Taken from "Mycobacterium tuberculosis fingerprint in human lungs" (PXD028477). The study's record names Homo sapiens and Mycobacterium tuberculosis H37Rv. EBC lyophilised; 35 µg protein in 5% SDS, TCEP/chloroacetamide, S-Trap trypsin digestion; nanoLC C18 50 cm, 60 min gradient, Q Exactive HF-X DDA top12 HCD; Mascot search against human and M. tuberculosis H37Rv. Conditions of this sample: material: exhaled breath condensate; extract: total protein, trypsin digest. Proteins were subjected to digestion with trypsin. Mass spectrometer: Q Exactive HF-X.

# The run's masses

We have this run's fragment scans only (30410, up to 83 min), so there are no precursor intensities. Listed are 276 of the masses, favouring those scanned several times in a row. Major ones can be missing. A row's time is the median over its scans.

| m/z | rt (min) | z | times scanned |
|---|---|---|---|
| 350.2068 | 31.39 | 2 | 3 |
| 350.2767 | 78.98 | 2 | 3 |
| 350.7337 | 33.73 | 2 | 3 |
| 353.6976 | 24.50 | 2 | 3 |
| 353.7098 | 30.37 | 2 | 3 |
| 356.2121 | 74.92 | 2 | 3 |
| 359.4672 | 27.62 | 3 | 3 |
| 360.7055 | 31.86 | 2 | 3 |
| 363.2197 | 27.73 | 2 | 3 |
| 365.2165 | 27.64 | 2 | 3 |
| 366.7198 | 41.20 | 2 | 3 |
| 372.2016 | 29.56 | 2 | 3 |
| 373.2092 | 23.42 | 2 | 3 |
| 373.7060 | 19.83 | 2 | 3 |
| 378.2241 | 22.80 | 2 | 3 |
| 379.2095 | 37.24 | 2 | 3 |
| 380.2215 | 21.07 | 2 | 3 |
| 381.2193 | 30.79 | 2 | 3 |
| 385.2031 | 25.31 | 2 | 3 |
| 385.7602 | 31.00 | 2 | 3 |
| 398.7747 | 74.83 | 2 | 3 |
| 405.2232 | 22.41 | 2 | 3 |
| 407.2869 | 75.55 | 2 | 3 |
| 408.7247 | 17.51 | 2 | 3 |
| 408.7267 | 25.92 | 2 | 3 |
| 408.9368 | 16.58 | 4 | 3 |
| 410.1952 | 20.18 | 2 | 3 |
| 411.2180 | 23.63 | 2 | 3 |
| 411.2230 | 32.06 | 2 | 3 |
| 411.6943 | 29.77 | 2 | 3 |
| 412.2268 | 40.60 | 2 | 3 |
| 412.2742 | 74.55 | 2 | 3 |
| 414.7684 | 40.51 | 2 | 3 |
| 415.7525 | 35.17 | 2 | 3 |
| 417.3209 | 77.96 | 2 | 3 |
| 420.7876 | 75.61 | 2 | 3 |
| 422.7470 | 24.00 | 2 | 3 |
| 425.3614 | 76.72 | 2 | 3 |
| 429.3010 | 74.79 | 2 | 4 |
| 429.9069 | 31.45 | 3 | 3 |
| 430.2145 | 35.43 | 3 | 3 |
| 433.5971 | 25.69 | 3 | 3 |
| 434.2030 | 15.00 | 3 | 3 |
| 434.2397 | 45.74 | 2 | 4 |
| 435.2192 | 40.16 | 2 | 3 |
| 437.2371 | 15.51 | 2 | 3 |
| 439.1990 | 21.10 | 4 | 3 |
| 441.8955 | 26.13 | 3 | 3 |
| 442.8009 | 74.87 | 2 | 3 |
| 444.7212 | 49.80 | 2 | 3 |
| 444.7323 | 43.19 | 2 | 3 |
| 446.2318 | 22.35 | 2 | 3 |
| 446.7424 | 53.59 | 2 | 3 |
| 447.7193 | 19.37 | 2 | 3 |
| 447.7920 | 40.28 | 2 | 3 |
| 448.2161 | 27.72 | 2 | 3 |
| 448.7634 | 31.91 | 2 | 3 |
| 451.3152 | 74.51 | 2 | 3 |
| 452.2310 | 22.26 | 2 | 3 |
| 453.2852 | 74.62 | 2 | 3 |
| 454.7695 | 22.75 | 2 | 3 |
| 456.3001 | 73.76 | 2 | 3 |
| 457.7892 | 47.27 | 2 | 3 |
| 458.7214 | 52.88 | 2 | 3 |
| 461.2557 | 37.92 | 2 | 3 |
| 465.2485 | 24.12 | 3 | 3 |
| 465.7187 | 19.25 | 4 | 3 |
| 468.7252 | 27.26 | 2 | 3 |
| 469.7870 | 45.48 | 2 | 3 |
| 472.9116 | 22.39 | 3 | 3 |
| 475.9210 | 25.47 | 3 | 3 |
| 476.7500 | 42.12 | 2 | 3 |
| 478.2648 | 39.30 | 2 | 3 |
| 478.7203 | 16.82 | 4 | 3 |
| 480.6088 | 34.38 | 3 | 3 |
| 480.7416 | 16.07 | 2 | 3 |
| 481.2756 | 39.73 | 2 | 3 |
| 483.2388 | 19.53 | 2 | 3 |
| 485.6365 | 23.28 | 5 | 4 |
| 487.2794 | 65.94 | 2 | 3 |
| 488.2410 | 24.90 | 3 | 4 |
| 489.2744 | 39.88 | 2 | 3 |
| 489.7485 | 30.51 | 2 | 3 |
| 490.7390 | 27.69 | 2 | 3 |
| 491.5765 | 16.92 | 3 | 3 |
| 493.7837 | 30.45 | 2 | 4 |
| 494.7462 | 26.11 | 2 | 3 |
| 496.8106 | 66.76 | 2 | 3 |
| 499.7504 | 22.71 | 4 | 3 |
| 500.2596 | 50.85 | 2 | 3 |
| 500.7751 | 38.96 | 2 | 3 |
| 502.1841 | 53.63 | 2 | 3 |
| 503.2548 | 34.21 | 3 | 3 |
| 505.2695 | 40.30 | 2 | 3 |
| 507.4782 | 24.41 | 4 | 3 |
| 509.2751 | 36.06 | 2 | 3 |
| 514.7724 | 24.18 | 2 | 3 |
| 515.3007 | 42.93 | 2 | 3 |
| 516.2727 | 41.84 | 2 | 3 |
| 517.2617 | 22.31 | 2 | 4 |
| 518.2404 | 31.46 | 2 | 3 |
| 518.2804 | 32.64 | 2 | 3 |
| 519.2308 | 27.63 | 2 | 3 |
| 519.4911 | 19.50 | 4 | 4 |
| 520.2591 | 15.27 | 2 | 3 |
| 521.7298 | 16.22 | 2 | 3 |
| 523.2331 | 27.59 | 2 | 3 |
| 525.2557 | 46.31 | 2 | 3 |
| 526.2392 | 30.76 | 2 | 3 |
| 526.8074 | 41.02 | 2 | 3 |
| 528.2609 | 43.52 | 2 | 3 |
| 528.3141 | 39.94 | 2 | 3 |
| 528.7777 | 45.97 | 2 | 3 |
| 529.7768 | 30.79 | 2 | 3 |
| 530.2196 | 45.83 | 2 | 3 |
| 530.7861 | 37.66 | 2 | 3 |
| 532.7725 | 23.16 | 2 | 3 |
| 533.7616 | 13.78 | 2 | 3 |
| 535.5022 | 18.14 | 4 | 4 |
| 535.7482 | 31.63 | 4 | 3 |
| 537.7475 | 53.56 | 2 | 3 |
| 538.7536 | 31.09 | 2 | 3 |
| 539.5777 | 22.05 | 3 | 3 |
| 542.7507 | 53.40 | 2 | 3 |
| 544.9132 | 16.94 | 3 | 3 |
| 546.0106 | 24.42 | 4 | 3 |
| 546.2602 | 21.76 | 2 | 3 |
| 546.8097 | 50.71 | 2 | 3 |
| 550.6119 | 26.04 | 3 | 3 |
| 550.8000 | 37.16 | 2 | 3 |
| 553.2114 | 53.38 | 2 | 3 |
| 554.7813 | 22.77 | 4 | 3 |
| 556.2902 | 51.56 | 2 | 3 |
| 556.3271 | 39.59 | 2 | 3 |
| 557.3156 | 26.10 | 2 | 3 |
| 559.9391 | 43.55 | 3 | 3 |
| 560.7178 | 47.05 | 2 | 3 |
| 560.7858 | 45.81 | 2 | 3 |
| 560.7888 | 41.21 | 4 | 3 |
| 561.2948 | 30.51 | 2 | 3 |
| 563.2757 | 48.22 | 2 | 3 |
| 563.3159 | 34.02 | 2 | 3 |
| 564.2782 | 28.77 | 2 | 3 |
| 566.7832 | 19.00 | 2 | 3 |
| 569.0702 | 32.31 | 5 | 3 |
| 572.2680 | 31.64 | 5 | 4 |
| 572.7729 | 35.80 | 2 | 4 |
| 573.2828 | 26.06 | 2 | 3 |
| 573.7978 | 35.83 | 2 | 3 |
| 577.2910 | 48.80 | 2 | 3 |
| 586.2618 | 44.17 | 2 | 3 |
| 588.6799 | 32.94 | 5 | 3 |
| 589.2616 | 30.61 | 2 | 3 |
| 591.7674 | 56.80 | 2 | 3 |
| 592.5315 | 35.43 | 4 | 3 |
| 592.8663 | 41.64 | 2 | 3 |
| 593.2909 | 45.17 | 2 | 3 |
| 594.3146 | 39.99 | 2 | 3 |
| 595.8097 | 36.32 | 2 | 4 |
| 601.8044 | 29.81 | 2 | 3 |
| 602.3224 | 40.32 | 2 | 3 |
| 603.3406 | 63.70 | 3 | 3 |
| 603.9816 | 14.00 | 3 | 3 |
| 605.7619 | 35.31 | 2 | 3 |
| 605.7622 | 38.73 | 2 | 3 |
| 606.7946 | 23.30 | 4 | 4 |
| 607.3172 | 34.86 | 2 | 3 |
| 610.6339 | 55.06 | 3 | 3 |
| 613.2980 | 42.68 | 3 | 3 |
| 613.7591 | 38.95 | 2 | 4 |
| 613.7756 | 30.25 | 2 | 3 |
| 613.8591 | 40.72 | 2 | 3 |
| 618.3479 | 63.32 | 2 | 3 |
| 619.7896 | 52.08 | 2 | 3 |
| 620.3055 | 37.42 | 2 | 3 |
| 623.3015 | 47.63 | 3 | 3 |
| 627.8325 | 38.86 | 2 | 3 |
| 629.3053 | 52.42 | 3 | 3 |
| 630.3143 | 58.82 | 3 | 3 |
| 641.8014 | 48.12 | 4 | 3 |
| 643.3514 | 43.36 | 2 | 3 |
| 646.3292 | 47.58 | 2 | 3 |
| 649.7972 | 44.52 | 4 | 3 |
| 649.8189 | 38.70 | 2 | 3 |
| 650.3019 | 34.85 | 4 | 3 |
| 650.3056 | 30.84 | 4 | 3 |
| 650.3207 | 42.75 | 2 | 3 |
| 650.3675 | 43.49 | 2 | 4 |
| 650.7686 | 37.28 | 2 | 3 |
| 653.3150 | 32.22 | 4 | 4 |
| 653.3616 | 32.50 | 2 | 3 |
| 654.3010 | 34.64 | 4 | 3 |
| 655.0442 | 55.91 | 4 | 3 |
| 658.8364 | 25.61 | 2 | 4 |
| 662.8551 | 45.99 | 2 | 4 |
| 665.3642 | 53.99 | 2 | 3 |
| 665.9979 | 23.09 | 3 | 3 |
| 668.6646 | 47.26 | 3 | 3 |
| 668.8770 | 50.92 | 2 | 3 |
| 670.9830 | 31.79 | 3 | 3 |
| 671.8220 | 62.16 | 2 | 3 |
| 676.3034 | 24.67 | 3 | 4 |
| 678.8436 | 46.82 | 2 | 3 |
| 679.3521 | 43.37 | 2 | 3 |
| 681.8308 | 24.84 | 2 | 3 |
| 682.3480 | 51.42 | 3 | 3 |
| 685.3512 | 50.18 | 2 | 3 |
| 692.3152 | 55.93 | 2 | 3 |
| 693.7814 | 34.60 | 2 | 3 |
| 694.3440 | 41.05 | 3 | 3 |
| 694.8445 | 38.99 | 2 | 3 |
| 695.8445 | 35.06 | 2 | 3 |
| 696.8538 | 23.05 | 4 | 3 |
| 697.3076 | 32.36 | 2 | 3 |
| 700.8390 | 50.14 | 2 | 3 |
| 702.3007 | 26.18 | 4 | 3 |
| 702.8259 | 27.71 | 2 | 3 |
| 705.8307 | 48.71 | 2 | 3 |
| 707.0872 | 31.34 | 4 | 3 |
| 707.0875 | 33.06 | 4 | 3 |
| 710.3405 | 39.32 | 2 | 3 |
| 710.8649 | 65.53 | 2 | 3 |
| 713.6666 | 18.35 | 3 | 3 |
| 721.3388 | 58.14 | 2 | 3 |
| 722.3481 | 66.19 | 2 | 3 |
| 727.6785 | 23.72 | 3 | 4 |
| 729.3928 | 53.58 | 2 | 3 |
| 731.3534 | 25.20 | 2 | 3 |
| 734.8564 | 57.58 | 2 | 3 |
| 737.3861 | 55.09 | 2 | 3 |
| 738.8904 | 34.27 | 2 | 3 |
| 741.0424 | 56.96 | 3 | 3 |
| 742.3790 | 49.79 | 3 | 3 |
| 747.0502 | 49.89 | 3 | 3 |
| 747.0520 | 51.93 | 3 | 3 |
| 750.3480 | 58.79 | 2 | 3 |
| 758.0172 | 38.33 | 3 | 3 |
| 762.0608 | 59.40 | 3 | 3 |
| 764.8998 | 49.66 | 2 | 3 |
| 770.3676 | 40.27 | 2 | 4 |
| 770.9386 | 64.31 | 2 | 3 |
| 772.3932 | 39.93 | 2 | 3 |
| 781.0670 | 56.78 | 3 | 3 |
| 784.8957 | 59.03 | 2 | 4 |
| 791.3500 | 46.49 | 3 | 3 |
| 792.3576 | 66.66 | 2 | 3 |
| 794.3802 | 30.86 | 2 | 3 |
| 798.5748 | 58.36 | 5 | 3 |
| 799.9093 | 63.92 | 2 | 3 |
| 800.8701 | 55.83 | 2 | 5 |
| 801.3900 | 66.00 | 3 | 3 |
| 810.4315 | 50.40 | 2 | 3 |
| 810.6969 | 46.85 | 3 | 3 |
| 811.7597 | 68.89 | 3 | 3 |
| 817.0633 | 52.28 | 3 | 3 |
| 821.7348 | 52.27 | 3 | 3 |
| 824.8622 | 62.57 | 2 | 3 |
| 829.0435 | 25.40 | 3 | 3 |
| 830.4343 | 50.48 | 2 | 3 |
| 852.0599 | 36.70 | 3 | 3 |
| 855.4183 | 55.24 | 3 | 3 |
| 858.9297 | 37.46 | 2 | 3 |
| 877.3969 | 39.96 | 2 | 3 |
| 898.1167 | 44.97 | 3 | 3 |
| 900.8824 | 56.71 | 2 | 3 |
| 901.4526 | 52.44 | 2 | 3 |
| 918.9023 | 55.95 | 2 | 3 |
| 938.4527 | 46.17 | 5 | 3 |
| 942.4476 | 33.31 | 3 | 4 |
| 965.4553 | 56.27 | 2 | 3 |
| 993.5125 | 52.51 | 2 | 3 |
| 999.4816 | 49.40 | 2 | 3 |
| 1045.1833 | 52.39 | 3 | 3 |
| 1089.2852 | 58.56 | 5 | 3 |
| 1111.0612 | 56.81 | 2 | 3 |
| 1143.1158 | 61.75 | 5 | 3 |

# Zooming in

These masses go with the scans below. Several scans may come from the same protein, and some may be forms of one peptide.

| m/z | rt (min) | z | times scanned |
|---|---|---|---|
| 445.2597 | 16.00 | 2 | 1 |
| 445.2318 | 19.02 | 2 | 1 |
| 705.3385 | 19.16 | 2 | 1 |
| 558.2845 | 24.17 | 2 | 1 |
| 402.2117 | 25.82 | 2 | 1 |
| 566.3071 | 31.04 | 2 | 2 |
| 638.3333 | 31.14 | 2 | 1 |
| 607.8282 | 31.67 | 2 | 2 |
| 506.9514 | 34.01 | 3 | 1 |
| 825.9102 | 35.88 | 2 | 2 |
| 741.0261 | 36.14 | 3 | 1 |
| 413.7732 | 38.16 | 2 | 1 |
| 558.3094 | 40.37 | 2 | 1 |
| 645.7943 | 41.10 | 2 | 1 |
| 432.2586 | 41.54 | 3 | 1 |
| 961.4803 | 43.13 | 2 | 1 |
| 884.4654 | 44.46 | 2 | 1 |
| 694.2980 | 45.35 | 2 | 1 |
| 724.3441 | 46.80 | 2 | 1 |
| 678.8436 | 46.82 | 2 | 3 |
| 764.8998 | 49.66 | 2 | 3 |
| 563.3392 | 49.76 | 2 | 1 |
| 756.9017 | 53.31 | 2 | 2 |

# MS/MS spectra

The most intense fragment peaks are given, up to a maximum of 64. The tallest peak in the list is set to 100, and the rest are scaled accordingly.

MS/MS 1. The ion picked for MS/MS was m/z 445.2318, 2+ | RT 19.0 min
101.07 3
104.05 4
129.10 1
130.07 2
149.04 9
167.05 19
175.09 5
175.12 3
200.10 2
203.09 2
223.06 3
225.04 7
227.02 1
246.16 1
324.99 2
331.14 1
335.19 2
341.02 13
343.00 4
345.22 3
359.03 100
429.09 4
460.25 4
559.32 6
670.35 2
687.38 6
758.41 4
Best match: MAQVDVAR - 0.99
From: Probable succinate dehydrogenase [iron-sulfur subunit] (Succinic dehydrogenase) (Rv0247c, O53669)
Annotation: {"101.07": "imm(Q)", "104.05": "imm(M)", "175.09": "a(2)", "175.12": "y(1)", "203.09": "b(2)", "246.16": "y(2)", "331.14": "b(3)", "335.19": "y(6)-H2O 2+", "345.22": "y(3)", "460.25": "y(4)", "559.32": "y(5)", "670.35": "y(6)-NH3", "687.38": "y(6)", "758.41": "y(7)"}

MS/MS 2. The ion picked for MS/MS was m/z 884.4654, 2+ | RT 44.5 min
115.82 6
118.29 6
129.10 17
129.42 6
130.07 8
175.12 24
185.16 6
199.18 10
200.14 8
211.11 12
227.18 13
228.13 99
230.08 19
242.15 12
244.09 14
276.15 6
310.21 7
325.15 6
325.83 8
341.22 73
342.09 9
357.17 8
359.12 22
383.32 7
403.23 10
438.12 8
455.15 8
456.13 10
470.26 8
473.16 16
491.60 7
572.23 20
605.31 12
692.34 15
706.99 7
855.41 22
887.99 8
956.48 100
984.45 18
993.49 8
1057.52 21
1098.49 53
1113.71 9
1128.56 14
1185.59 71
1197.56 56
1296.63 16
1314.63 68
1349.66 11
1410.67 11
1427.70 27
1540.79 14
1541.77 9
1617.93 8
Best match: VQLIEGATPENAAALDR - 0.99
From: Putative lipoprotein LppK (lppK, P9WK75)
Annotation: {"175.12": "y(1)", "199.18": "int(LI-CO)", "200.14": "a(2)", "211.11": "b(2)-NH3", "227.18": "int(LI)", "228.13": "b(2)", "242.15": "int(QL)", "244.09": "int(EN)", "341.22": "b(3)", "403.23": "y(3)", "956.48": "y(9)", "1057.52": "y(10)", "1128.56": "y(11)", "1185.59": "y(12)", "1296.63": "y(13)-H2O", "1314.63": "y(13)", "1410.67": "y(14)-NH3", "1427.70": "y(14)", "1540.79": "y(15)"}
Likely also present: DNENVVNEYSSELEK (2+), giving b(2) 230.08, y(2) 276.15, b(3) 359.12, b(4) 473.16, b(5) 572.23, y(5) 605.31, y(6) 692.34, y(7) 855.41, y(8) 984.45, y(9) 1098.49, y(10) 1197.56

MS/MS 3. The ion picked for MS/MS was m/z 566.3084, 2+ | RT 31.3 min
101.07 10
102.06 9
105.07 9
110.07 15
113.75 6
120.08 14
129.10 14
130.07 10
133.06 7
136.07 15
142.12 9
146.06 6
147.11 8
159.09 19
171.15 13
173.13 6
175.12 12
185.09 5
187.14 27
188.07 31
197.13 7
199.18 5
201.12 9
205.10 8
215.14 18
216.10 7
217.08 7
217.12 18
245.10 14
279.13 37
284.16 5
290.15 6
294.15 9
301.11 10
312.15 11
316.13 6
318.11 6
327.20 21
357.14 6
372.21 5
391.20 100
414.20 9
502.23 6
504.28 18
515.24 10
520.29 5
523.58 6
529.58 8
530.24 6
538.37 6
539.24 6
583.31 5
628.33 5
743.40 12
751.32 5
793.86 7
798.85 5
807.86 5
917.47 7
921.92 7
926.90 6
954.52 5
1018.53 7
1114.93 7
Best match: ITDNALIPM[+15.9949]K - 0.99
From: Probable succinate dehydrogenase [iron-sulfur subunit] (Succinic dehydrogenase) (Rv0247c, O53669)
Annotation: {"129.10": "y(1)-H2O", "147.11": "y(1)", "187.14": "a(2)", "197.13": "b(2)-H2O", "215.14": "b(2)", "294.15": "y(2)", "301.11": "int(DNA)", "312.15": "b(3)-H2O", "327.20": "y(3)-CH4SO", "391.20": "y(3)", "414.20": "int(DNAL)", "504.28": "y(4)", "515.24": "b(5)", "628.33": "b(6)", "917.47": "y(8)", "954.52": "y(9)-CH4SO", "1018.53": "y(9)"}

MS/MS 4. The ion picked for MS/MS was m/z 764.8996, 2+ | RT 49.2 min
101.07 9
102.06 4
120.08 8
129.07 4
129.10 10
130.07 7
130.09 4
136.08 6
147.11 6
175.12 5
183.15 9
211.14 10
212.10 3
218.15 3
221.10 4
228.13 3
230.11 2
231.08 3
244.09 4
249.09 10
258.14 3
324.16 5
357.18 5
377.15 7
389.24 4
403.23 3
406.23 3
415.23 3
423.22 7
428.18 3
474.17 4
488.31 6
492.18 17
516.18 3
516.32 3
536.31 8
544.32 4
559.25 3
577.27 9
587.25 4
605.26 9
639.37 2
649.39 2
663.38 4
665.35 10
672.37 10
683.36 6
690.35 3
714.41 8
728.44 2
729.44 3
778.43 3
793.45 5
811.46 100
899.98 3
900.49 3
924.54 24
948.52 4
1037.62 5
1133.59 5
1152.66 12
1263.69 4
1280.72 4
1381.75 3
Best match: M[+15.9949]TQDILPPEVLEK - 0.99
From: Putative short-chain type dehydrogenase/reductase Rv0148 (Rv0148, P96825)
Annotation: {"101.07": "imm(Q)", "102.06": "imm(E)", "129.10": "y(1)-H2O", "130.09": "y(1)-NH3", "147.11": "y(1)", "183.15": "int(LP-CO)", "211.14": "int(LP)", "212.10": "int(TQ-H2O)", "221.10": "a(2)", "230.11": "int(TQ)", "231.08": "b(2)-H2O", "244.09": "int(QD)", "249.09": "b(2)", "258.14": "y(2)-H2O", "324.16": "int(PPE)", "357.18": "int(QDI)", "377.15": "b(3)", "389.24": "y(3)", "406.23": "y(7) 2+", "423.22": "int(PPEV)", "428.18": "b(4)-CH4SO", "474.17": "b(4)-H2O", "488.31": "y(4)", "492.18": "b(4)", "536.31": "int(PPEVL)", "577.27": "a(5)", "587.25": "b(5)-H2O", "605.26": "b(5)", "665.35": "int(PPEVLE)", "714.41": "y(6)", "793.45": "y(7)-H2O", "811.46": "y(7)", "924.54": "y(8)", "1037.62": "y(9)", "1152.66": "y(10)", "1263.69": "y(11)-NH3", "1280.72": "y(11)", "1381.75": "y(12)"}

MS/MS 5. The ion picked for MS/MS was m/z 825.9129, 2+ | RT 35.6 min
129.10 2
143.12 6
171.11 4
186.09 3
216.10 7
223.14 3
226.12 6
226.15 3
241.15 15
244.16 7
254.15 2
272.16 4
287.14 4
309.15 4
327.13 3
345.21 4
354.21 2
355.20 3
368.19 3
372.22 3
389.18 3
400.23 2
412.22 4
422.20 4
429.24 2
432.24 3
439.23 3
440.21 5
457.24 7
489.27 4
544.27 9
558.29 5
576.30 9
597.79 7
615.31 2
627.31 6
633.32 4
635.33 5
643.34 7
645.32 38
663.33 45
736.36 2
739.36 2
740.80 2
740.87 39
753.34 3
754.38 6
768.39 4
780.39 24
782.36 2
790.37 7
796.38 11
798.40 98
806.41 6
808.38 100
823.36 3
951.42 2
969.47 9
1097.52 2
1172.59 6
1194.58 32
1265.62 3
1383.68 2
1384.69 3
Best match: GLTNAPQYYVGDQPK - 0.98
From: Probable conserved membrane protein (Rv3587c, O53572)
Annotation: {"129.10": "y(1)-H2O", "143.12": "a(2)", "171.11": "b(2)", "226.15": "y(2)-H2O", "244.16": "y(2)", "254.15": "b(3)-H2O", "272.16": "b(3)", "287.14": "int(TNA)", "354.21": "y(3)-H2O", "355.20": "y(3)-NH3", "368.19": "b(4)-H2O", "372.22": "y(3)", "389.18": "int(PQY)", "429.24": "a(5)", "439.23": "b(5)-H2O", "440.21": "b(5)-NH3", "457.24": "b(5)", "544.27": "y(5)", "597.79": "y(10) 2+", "643.34": "y(6)", "806.41": "y(7)", "969.47": "y(8)", "1097.52": "y(9)", "1194.58": "y(10)", "1265.62": "y(11)"}

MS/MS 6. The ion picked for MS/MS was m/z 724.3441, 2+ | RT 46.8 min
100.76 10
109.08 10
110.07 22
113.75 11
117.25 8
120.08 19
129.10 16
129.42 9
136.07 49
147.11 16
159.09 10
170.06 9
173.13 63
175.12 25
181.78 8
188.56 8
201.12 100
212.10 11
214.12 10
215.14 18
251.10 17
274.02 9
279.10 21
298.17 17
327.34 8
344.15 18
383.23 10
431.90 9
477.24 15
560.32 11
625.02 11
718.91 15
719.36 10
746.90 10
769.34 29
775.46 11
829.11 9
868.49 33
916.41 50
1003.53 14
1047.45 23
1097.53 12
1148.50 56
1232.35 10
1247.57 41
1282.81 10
Best match: TVVTMFYENSTR - 0.90
From: Aspartate carbamoyltransferase catalytic subunit (pyrB, P9WIT7)
Annotation: {"120.08": "imm(F)", "136.07": "imm(Y)", "173.13": "a(2)", "175.12": "y(1)", "201.12": "b(2)", "383.23": "b(4)-H2O", "477.24": "y(4)", "769.34": "y(6)", "916.41": "y(7)", "1047.45": "y(8)", "1148.50": "y(9)", "1247.57": "y(10)"}

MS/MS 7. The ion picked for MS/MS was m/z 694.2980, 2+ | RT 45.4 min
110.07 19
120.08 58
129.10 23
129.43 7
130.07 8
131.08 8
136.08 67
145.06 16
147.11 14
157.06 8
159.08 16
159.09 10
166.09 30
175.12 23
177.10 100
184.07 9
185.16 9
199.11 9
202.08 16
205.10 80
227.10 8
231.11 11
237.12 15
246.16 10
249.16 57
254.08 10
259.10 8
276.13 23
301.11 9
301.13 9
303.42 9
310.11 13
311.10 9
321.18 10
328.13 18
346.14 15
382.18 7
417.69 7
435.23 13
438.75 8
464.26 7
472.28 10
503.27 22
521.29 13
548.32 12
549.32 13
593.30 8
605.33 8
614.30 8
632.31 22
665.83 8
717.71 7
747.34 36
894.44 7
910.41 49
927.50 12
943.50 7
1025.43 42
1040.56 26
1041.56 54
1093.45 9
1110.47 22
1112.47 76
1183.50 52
Best match: GFASDYDEWAAR - 0.99
From: Uncharacterized GMC-type oxidoreductase Rv1279 (Rv1279, P9WMV5)
Annotation: {"120.08": "imm(F)", "131.08": "int(AS-CO)", "136.08": "imm(Y)", "159.08": "int(AS)", "159.09": "imm(W)", "175.12": "y(1)", "177.10": "a(2)", "205.10": "b(2)", "246.16": "y(2)", "276.13": "b(3)", "503.27": "y(4)", "614.30": "y(5)-H2O", "632.31": "y(5)", "747.34": "y(6)", "910.41": "y(7)", "1025.43": "y(8)", "1112.47": "y(9)", "1183.50": "y(10)"}

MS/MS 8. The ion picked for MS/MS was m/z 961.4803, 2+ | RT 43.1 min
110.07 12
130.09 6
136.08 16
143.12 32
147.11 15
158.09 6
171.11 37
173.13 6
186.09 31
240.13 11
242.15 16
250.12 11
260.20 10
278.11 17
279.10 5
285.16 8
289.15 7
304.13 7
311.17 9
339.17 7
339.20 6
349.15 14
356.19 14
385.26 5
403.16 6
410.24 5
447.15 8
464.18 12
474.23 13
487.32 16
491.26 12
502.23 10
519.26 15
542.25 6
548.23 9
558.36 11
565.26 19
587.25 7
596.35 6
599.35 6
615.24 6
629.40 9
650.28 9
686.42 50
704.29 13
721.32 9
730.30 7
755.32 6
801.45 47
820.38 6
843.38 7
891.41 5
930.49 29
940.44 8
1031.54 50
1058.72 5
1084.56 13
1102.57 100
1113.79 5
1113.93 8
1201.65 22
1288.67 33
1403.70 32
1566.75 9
Best match: AVANYDSVATEDGAANIIK - 0.99
From: Putative short-chain type dehydrogenase/reductase Rv0148 (Rv0148, P96825)
Annotation: {"130.09": "y(1)-NH3", "136.08": "imm(Y)", "143.12": "a(2)", "147.11": "y(1)", "158.09": "int(AN-CO)", "171.11": "b(2)", "186.09": "int(AN)", "242.15": "b(3)", "250.12": "int(NY-CO)", "260.20": "y(2)", "278.11": "int(NY)", "279.10": "int(YD)", "285.16": "int(VAN)", "339.17": "b(4)-NH3", "349.15": "int(ANY)", "356.19": "b(4)", "464.18": "int(ANYD)", "487.32": "y(4)", "491.26": "a(5)", "502.23": "b(5)-NH3", "519.26": "b(5)", "558.36": "y(5)", "629.40": "y(6)", "686.42": "y(7)", "704.29": "b(7)-NH3", "721.32": "b(7)", "801.45": "y(8)", "820.38": "b(8)", "930.49": "y(9)", "1031.54": "y(10)", "1084.56": "y(11)-H2O", "1102.57": "y(11)", "1201.65": "y(12)", "1288.67": "y(13)", "1403.70": "y(14)", "1566.75": "y(15)"}

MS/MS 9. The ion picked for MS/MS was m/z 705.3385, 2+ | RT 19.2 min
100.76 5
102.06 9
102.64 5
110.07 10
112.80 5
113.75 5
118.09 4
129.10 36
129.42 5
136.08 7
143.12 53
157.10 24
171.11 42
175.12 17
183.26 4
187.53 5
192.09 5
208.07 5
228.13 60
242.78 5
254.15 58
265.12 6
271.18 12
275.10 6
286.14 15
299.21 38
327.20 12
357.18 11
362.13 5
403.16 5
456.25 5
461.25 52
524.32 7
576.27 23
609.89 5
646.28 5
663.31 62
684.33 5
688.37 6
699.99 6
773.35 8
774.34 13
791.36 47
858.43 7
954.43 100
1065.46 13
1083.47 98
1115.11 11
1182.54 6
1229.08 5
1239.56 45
Best match: AVGVEYQSDGQTR - 0.99
From: Uncharacterized GMC-type oxidoreductase Rv1279 (Rv1279, P9WMV5)
Annotation: {"102.06": "imm(E)", "129.10": "int(VG-CO)", "136.08": "imm(Y)", "143.12": "a(2)", "157.10": "int(VG)", "171.11": "b(2)", "175.12": "y(1)", "228.13": "b(3)", "286.14": "int(GVE)", "299.21": "a(4)", "327.20": "b(4)", "456.25": "b(5)", "461.25": "y(4)", "576.27": "y(5)", "646.28": "y(6)-NH3", "663.31": "y(6)", "773.35": "y(7)-H2O", "774.34": "y(7)-NH3", "791.36": "y(7)", "954.43": "y(8)", "1065.46": "y(9)-H2O", "1083.47": "y(9)", "1182.54": "y(10)", "1239.56": "y(11)"}

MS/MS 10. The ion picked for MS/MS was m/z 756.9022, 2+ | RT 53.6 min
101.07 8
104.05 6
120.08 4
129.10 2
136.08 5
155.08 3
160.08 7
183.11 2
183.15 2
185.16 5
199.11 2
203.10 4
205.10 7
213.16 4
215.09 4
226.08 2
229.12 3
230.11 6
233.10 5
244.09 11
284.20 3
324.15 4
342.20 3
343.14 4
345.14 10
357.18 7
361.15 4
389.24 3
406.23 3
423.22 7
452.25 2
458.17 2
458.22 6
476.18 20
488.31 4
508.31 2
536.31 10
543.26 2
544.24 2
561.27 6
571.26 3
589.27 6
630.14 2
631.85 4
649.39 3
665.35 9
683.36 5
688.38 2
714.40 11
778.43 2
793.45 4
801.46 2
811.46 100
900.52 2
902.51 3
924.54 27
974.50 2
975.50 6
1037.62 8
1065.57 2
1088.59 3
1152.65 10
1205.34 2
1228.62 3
Compared with scan 4, this peptide measures about 15.99 Da lighter. The peaks in common include that scan's y(3), y(4), y(6), y(7), y(7) 2+, y(8), y(9) and y(10). Shifted by that mass: that scan's b(2) to 233.10, b(3) to 361.15, b(4) to 476.18, b(5) to 589.27.
Best match: MTQDILPPEVLEK - 0.99
From: Putative short-chain type dehydrogenase/reductase Rv0148 (Rv0148, P96825)
Annotation: {"101.07": "imm(Q)", "104.05": "imm(M)", "129.10": "y(1)-H2O", "185.16": "int(VL-CO)", "205.10": "a(2)", "213.16": "int(VL)", "215.09": "b(2)-H2O", "229.12": "int(DI)", "230.11": "int(TQ)", "233.10": "b(2)", "244.09": "int(QD)", "324.15": "int(PPE)", "342.20": "int(DIL)", "343.14": "b(3)-H2O", "345.14": "int(TQD)", "357.18": "int(QDI)", "361.15": "b(3)", "389.24": "y(3)", "406.23": "y(7) 2+", "423.22": "int(PPEV)", "458.17": "b(4)-H2O", "458.22": "int(TQDI)", "476.18": "b(4)", "488.31": "y(4)", "536.31": "int(PPEVL)", "561.27": "a(5)", "571.26": "b(5)-H2O", "589.27": "b(5)", "631.85": "y(11)-H2O 2+", "665.35": "int(PPEVLE)", "714.40": "y(6)", "793.45": "y(7)-H2O", "811.46": "y(7)", "924.54": "y(8)", "1037.62": "y(9)", "1152.65": "y(10)"}

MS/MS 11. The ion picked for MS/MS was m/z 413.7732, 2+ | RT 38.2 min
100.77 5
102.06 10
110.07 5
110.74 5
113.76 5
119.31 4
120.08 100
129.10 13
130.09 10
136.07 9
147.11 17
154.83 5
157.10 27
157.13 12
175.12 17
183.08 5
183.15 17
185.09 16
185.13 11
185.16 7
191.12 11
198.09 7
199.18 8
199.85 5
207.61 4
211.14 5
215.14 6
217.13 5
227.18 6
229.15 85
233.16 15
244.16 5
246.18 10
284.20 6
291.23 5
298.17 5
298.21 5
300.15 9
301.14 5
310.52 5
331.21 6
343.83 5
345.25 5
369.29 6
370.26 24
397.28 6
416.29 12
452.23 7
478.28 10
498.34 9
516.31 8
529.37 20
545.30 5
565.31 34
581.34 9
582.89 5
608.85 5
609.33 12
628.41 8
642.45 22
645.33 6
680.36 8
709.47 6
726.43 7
Best match: SPLLAVVK - 0.99
From: Conserved protein (Rv2683, I6X540)
Annotation: {"129.10": "y(1)-H2O", "130.09": "y(1)-NH3", "147.11": "y(1)", "157.10": "a(2)", "185.09": "b(2)", "229.15": "y(2)-NH3", "246.18": "y(2)", "284.20": "int(LAV)", "298.17": "b(3)", "298.21": "int(LLA)", "345.25": "y(3)", "370.26": "y(7) 2+", "397.28": "int(LLAV)", "416.29": "y(4)", "529.37": "y(5)", "642.45": "y(6)"}

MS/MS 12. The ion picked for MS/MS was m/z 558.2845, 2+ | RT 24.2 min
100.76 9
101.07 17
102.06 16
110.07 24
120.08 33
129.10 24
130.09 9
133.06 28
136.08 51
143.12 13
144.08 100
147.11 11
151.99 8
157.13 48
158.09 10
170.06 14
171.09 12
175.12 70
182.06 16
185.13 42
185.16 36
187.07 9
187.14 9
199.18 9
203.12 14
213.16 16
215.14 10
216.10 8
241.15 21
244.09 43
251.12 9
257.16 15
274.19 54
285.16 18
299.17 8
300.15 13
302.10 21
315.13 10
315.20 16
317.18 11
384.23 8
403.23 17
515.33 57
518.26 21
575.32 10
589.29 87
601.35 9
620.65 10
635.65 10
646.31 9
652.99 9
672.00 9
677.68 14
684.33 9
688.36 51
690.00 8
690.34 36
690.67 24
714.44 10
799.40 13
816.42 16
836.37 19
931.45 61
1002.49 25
Best match: LADQVADEVR - 0.90
From: Probable chromosome partitioning protein ParA (parA, Q1LVD4)
Annotation: {"101.07": "imm(Q)", "102.06": "imm(E)", "157.13": "a(2)", "158.09": "y(1)-NH3", "175.12": "y(1)", "185.13": "b(2)", "257.16": "y(2)-NH3", "274.19": "y(2)", "299.17": "int(QVA)", "300.15": "b(3)", "315.13": "int(ADQ)", "403.23": "y(3)", "518.26": "y(4)", "589.29": "y(5)", "688.36": "y(6)", "799.40": "y(7)-NH3", "816.42": "y(7)", "931.45": "y(8)", "1002.49": "y(9)"}

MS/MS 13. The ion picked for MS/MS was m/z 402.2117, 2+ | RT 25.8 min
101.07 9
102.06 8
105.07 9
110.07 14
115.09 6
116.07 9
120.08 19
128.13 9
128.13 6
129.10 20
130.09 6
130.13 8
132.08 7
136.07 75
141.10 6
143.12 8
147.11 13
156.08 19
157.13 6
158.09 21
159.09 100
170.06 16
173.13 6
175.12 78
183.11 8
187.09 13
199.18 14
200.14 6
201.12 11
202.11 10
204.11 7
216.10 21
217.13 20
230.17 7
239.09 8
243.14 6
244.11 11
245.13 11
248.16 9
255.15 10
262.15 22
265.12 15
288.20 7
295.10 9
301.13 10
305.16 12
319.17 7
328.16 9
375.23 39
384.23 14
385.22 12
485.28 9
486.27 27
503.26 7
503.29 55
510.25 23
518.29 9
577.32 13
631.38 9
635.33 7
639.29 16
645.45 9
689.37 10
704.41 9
Best match: GGWQLSR - 0.98
From: Putative lipoprotein LppK (lppK, P9WK75) (or a close relative)
Annotation: {"101.07": "imm(Q)", "158.09": "y(1)-NH3", "159.09": "imm(W)", "175.12": "y(1)", "243.14": "y(4)-H2O 2+", "245.13": "y(2)-NH3", "262.15": "y(2)", "301.13": "b(3)", "375.23": "y(3)", "485.28": "y(4)-H2O", "486.27": "y(4)-NH3", "503.29": "y(4)", "689.37": "y(5)"}

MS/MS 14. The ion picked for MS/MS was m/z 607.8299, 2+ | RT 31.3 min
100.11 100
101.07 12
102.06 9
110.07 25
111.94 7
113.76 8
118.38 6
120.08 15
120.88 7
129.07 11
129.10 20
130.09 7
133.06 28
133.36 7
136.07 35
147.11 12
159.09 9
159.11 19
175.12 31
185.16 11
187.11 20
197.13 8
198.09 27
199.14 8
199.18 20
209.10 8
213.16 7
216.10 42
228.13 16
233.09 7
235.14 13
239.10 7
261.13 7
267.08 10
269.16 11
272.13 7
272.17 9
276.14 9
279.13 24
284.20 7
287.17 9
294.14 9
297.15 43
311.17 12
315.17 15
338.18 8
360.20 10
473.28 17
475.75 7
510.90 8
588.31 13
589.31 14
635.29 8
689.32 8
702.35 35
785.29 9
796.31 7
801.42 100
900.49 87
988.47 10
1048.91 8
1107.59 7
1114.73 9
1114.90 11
Best match: GASVVVNDLGGAR - 0.99
From: Putative short-chain type dehydrogenase/reductase Rv0148 (Rv0148, P96825)
Annotation: {"101.07": "a(2)", "129.07": "b(2)", "175.12": "y(1)", "198.09": "b(3)-H2O", "216.10": "b(3)", "228.13": "int(LGG)", "287.17": "a(4)", "297.15": "b(4)-H2O", "315.17": "b(4)", "360.20": "y(4)", "473.28": "y(5)", "588.31": "y(6)", "702.35": "y(7)", "801.42": "y(8)", "900.49": "y(9)"}

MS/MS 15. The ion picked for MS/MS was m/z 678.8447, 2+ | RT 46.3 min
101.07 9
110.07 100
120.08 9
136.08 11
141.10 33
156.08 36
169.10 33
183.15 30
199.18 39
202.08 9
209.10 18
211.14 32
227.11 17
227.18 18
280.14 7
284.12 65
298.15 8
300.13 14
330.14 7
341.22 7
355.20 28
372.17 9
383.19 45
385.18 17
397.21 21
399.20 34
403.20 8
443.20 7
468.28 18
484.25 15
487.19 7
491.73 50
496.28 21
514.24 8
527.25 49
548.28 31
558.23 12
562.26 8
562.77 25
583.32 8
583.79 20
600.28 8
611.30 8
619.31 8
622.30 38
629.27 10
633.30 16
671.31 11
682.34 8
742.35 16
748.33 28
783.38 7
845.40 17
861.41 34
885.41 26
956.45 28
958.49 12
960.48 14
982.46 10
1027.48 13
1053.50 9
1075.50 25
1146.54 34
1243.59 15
Best match: IPADVIDAYHAAT - 0.99
From: Nucleoid-associated protein Lsr2 (lsr2, P9WIP7)
Annotation: {"110.07": "imm(H)", "136.08": "imm(Y)", "183.15": "a(2)", "211.14": "b(2)", "280.14": "int(HAA)", "284.12": "int(PAD)", "372.17": "int(AYH)", "383.19": "int(PADV)", "397.21": "b(4)", "399.20": "y(4)", "443.20": "int(AYHA)", "468.28": "a(5)", "487.19": "int(DAYH)", "496.28": "b(5)", "548.28": "b(10) 2+", "562.26": "y(5)", "583.79": "b(11) 2+", "611.30": "int(PADVID)", "619.31": "b(12) 2+", "622.30": "y(12) 2+", "633.30": "y(6)", "748.33": "y(7)", "861.41": "y(8)", "958.49": "b(9)", "960.48": "y(9)", "1075.50": "y(10)", "1146.54": "y(11)", "1243.59": "y(12)"}

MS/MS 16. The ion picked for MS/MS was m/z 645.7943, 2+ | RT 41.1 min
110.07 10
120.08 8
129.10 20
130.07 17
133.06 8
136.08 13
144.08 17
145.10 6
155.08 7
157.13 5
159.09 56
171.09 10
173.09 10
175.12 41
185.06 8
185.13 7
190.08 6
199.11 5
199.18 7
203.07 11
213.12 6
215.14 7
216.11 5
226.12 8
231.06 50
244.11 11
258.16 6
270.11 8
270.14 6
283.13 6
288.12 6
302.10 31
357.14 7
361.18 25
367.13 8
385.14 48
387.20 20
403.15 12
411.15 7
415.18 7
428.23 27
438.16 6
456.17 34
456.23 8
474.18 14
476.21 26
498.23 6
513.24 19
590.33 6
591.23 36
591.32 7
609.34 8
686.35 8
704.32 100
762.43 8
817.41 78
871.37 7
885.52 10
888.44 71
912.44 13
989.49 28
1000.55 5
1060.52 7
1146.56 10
Best match: DDATAILDDADR - 0.99
From: Aspartate carbamoyltransferase catalytic subunit (pyrB, P9WIT7)
Annotation: {"145.10": "int(AT-CO)", "155.08": "int(AT-H2O)", "157.13": "int(AI-CO)", "173.09": "int(AT)", "175.12": "y(1)", "185.13": "int(AI)", "203.07": "a(2)", "231.06": "b(2)", "270.11": "int(DAT-H2O)", "288.12": "int(DAT)", "302.10": "b(3)", "361.18": "y(3)", "385.14": "b(4)-H2O", "403.15": "b(4)", "415.18": "int(LDDA)", "456.17": "b(5)-H2O", "474.18": "b(5)", "476.21": "y(4)", "591.23": "y(5)", "704.32": "y(6)", "817.41": "y(7)", "888.44": "y(8)", "989.49": "y(9)", "1060.52": "y(10)"}

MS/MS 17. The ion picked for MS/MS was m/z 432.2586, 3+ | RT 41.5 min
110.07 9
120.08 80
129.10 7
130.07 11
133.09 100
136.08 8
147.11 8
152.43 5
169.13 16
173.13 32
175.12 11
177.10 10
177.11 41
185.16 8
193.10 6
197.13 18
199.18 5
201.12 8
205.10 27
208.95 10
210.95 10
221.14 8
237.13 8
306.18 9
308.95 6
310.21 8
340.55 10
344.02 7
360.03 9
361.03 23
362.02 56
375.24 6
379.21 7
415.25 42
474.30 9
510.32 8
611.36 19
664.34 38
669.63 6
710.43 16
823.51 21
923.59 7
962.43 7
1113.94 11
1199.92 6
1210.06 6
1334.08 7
Best match: FGAPVIVHVVTR - 0.99
From: 1-deoxy-D-xylulose-5-phosphate synthase (dxs, P9WNS3)
Annotation: {"110.07": "imm(H)", "120.08": "imm(F)", "175.12": "y(1)", "177.10": "a(2)", "205.10": "b(2)", "306.18": "y(5) 2+", "310.21": "int(PVI)", "340.55": "y(9) 3+", "375.24": "y(3)", "474.30": "y(4)", "510.32": "y(9) 2+", "611.36": "y(5)", "710.43": "y(6)", "823.51": "y(7)"}

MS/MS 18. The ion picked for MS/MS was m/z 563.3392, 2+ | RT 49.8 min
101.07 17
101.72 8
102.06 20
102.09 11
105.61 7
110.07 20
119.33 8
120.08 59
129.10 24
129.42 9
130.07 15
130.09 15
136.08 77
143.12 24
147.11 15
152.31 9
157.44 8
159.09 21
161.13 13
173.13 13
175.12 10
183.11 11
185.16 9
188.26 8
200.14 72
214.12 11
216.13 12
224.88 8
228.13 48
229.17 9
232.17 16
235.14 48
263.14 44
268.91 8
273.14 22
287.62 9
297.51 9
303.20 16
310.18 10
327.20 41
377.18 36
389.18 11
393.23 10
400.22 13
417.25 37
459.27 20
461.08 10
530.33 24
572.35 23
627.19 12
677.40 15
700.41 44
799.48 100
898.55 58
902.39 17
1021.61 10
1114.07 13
Best match: NLVVQLGNLR - 0.99
From: Probable conserved membrane protein (Rv3587c, O53572)
Annotation: {"101.07": "imm(Q)", "175.12": "y(1)", "200.14": "a(2)", "228.13": "b(2)", "310.18": "b(3)-NH3", "327.20": "b(3)", "459.27": "y(4)", "572.35": "y(5)", "700.41": "y(6)", "799.48": "y(7)", "898.55": "y(8)"}

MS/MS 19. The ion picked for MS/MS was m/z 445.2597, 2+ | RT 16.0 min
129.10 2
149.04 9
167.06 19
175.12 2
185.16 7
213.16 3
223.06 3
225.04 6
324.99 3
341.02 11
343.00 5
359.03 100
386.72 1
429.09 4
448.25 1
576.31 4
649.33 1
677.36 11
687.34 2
Best match: VLTGATATR - 0.90
From: Uncharacterized GMC-type oxidoreductase Rv1279 (Rv1279, P9WMV5)
Annotation: {"175.12": "y(1)", "185.16": "a(2)", "213.16": "b(2)", "386.72": "y(8)-H2O 2+", "448.25": "y(4)", "576.31": "y(6)", "677.36": "y(7)"}

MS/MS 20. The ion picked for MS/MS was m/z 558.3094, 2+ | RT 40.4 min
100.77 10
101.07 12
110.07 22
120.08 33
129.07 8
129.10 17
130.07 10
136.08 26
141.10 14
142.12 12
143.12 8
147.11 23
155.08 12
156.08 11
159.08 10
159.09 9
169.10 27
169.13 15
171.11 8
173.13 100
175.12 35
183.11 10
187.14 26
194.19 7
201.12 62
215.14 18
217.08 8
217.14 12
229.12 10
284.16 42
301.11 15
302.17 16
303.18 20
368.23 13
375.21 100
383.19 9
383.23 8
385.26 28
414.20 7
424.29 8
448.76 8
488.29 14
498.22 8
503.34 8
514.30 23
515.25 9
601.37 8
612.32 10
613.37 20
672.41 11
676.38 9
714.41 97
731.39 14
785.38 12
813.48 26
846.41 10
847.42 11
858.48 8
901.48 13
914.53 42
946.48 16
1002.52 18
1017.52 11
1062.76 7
Relative to scan 3, this peptide measures about 16.00 Da lighter. Shared peaks include that scan's b(2), b(5) and y(1). Moved by the same mass: that scan's y(3) to 375.21, y(4) to 488.29, y(8) to 901.48, y(9) to 1002.52.
Best match: ITDNALIPMK - 0.99
From: Probable succinate dehydrogenase [iron-sulfur subunit] (Succinic dehydrogenase) (Rv0247c, O53669)
Annotation: {"129.10": "y(1)-H2O", "147.11": "y(1)", "187.14": "a(2)", "215.14": "b(2)", "301.11": "int(DNA)", "302.17": "a(3)", "375.21": "y(3)", "414.20": "int(DNAL)", "488.29": "y(4)", "498.22": "b(5)-NH3", "515.25": "b(5)", "601.37": "y(5)", "672.41": "y(6)", "901.48": "y(8)", "1002.52": "y(9)"}

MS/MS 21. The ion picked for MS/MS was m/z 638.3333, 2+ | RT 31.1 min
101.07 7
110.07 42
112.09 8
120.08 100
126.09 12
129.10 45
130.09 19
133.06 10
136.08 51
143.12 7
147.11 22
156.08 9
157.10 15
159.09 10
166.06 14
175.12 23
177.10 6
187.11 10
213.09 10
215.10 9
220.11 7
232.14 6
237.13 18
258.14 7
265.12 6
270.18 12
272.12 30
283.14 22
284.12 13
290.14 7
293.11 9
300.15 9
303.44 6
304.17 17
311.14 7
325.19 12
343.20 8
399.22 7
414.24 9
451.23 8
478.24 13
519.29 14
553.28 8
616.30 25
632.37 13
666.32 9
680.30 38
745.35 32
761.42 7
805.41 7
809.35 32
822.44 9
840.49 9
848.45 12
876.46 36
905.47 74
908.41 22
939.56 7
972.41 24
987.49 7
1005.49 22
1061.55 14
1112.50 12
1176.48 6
Best match: VDGVGSELTVSGR - 0.99
From: 3-phosphoshikimate 1-carboxyvinyltransferase (aroA, P9WPY5)
Annotation: {"112.09": "imm(R-NH3)", "175.12": "y(1)", "187.11": "a(2)", "215.10": "b(2)", "232.14": "y(2)", "272.12": "b(3)", "519.29": "y(5)", "632.37": "y(6)", "761.42": "y(7)", "848.45": "y(8)", "905.47": "y(9)", "1061.55": "y(11)"}

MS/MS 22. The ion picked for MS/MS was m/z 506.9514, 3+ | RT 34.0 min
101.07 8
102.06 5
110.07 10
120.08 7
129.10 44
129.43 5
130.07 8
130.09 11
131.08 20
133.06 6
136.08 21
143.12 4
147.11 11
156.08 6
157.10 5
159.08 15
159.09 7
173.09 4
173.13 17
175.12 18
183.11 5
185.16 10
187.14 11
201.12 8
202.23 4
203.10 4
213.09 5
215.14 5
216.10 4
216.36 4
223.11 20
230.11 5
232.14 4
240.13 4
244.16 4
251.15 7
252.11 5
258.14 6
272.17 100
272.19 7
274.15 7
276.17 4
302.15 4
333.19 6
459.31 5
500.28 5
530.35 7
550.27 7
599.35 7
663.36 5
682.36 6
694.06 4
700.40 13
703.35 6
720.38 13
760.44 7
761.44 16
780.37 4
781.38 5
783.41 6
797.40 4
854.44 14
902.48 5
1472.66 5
Best match: LHNQGIGVTVIDPR - 0.99
From: 1-deoxy-D-xylulose-5-phosphate synthase (dxs, P9WNS3)
Annotation: {"101.07": "imm(Q)", "110.07": "imm(H)", "175.12": "y(1)", "240.13": "int(GVT-H2O)", "251.15": "b(2)", "258.14": "int(GVT)", "272.17": "y(2)", "500.28": "y(4)", "550.27": "b(5)", "599.35": "y(5)", "663.36": "b(6)", "700.40": "y(6)", "703.35": "b(7)-NH3", "720.38": "b(7)", "902.48": "b(9)-H2O"}

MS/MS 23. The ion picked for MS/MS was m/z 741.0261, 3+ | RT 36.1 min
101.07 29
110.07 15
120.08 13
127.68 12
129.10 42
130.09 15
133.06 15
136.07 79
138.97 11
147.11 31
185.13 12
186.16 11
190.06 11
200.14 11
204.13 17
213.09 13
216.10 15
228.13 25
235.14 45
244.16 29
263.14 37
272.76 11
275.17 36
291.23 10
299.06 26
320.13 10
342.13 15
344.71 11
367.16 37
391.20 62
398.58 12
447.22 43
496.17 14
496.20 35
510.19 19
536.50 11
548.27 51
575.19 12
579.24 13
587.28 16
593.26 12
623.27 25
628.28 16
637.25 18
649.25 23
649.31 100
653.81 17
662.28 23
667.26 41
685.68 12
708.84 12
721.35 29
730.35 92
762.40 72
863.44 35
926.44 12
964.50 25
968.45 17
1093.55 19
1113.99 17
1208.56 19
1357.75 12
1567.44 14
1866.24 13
Best match: YVQVNGTPGPDETTLTTGDAGK - 0.99
From: Superoxide dismutase [Cu-Zn] (sodC, P9WGE9)
Annotation: {"101.07": "imm(Q)", "129.10": "y(1)-H2O", "130.09": "y(1)-NH3", "136.07": "imm(Y)", "147.11": "y(1)", "200.14": "int(VQ-CO)", "204.13": "y(2)", "213.09": "int(PD)", "228.13": "int(VQ)", "235.14": "a(2)", "263.14": "b(2)", "275.17": "y(3)", "342.13": "int(PDE)", "367.16": "int(PGPD)", "391.20": "b(3)", "447.22": "y(5)", "496.20": "int(PGPDE)", "548.27": "y(6)", "587.28": "b(5)-NH3", "649.31": "y(7)", "721.35": "y(15)-H2O 2+", "730.35": "y(15) 2+", "762.40": "y(8)", "863.44": "y(9)", "964.50": "y(10)", "1093.55": "y(11)", "1208.56": "y(12)"}

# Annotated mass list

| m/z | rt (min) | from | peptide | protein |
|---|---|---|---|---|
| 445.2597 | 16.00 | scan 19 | VLTGATATR | Rv1279 |
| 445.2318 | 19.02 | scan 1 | MAQVDVAR | Probable succinate dehydrogenase [iron-sulfur subunit] (Succinic dehydrogenase) (O53669) |
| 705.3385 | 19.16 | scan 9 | AVGVEYQSDGQTR | Rv1279 |
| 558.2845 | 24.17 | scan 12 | LADQVADEVR | parA |
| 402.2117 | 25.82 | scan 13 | GGWQLSR | lppK (or a close relative) |
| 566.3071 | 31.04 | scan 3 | ITDNALIPM[+15.9949]K | Probable succinate dehydrogenase [iron-sulfur subunit] (Succinic dehydrogenase) (O53669) |
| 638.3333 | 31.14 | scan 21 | VDGVGSELTVSGR | aroA |
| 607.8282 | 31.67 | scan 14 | GASVVVNDLGGAR | Rv0148 |
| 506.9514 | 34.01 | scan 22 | LHNQGIGVTVIDPR | dxs |
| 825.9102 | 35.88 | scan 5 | GLTNAPQYYVGDQPK | Probable conserved membrane protein (O53572) |
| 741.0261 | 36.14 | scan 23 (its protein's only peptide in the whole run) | YVQVNGTPGPDETTLTTGDAGK | sodC (rests on one peptide) |
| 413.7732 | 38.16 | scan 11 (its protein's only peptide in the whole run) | SPLLAVVK | Conserved protein (I6X540) (rests on one peptide) |
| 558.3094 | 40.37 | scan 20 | ITDNALIPMK | Probable succinate dehydrogenase [iron-sulfur subunit] (Succinic dehydrogenase) (O53669) |
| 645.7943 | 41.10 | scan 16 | DDATAILDDADR | pyrB |
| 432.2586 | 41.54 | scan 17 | FGAPVIVHVVTR | dxs |
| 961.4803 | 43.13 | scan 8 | AVANYDSVATEDGAANIIK | Rv0148 |
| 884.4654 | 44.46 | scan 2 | VQLIEGATPENAAALDR | lppK |
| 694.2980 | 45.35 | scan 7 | GFASDYDEWAAR | Rv1279 |
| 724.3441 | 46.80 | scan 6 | TVVTMFYENSTR | pyrB |
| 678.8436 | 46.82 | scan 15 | IPADVIDAYHAAT | lsr2 |
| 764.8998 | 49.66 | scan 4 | M[+15.9949]TQDILPPEVLEK | Rv0148 |
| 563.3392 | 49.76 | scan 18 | NLVVQLGNLR | Probable conserved membrane protein (O53572) |
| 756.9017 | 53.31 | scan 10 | MTQDILPPEVLEK | Rv0148 |

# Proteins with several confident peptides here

- Scans 1, 3 and 20: 2 peptides of Probable succinate dehydrogenase [iron-sulfur subunit] (Succinic dehydrogenase) (Rv0247c, O53669). These scans cover residues 130-137 and 218-227 of its 248 residues.
- Scans 2 and 13: 2 peptides of Putative lipoprotein LppK (lppK, P9WK75). These scans cover residues 78-94 and 151-157 of its 189 residues. 1 of the peptides could also come from a close relative.
- Scans 4, 8, 10 and 14: 3 peptides of Putative short-chain type dehydrogenase/reductase Rv0148 (Rv0148, P96825). These scans cover residues 30-42, 66-84 and 200-212 of its 286 residues.
- Scans 5 and 18: 2 peptides of Probable conserved membrane protein (Rv3587c, O53572). These scans cover residues 120-134 and 219-228 of its 264 residues.
- Scans 6 and 16: 2 peptides of Aspartate carbamoyltransferase catalytic subunit (pyrB, P9WIT7). These scans cover residues 15-26 and 46-57 of its 319 residues.
- Scans 7, 9 and 19: 3 peptides of Uncharacterized GMC-type oxidoreductase Rv1279 (Rv1279, P9WMV5). These scans cover residues 98-109, 215-223 and 231-243 of its 528 residues.
- Scans 17 and 22: 2 peptides of 1-deoxy-D-xylulose-5-phosphate synthase (dxs, P9WNS3). These scans cover residues 268-279 and 522-535 of its 638 residues.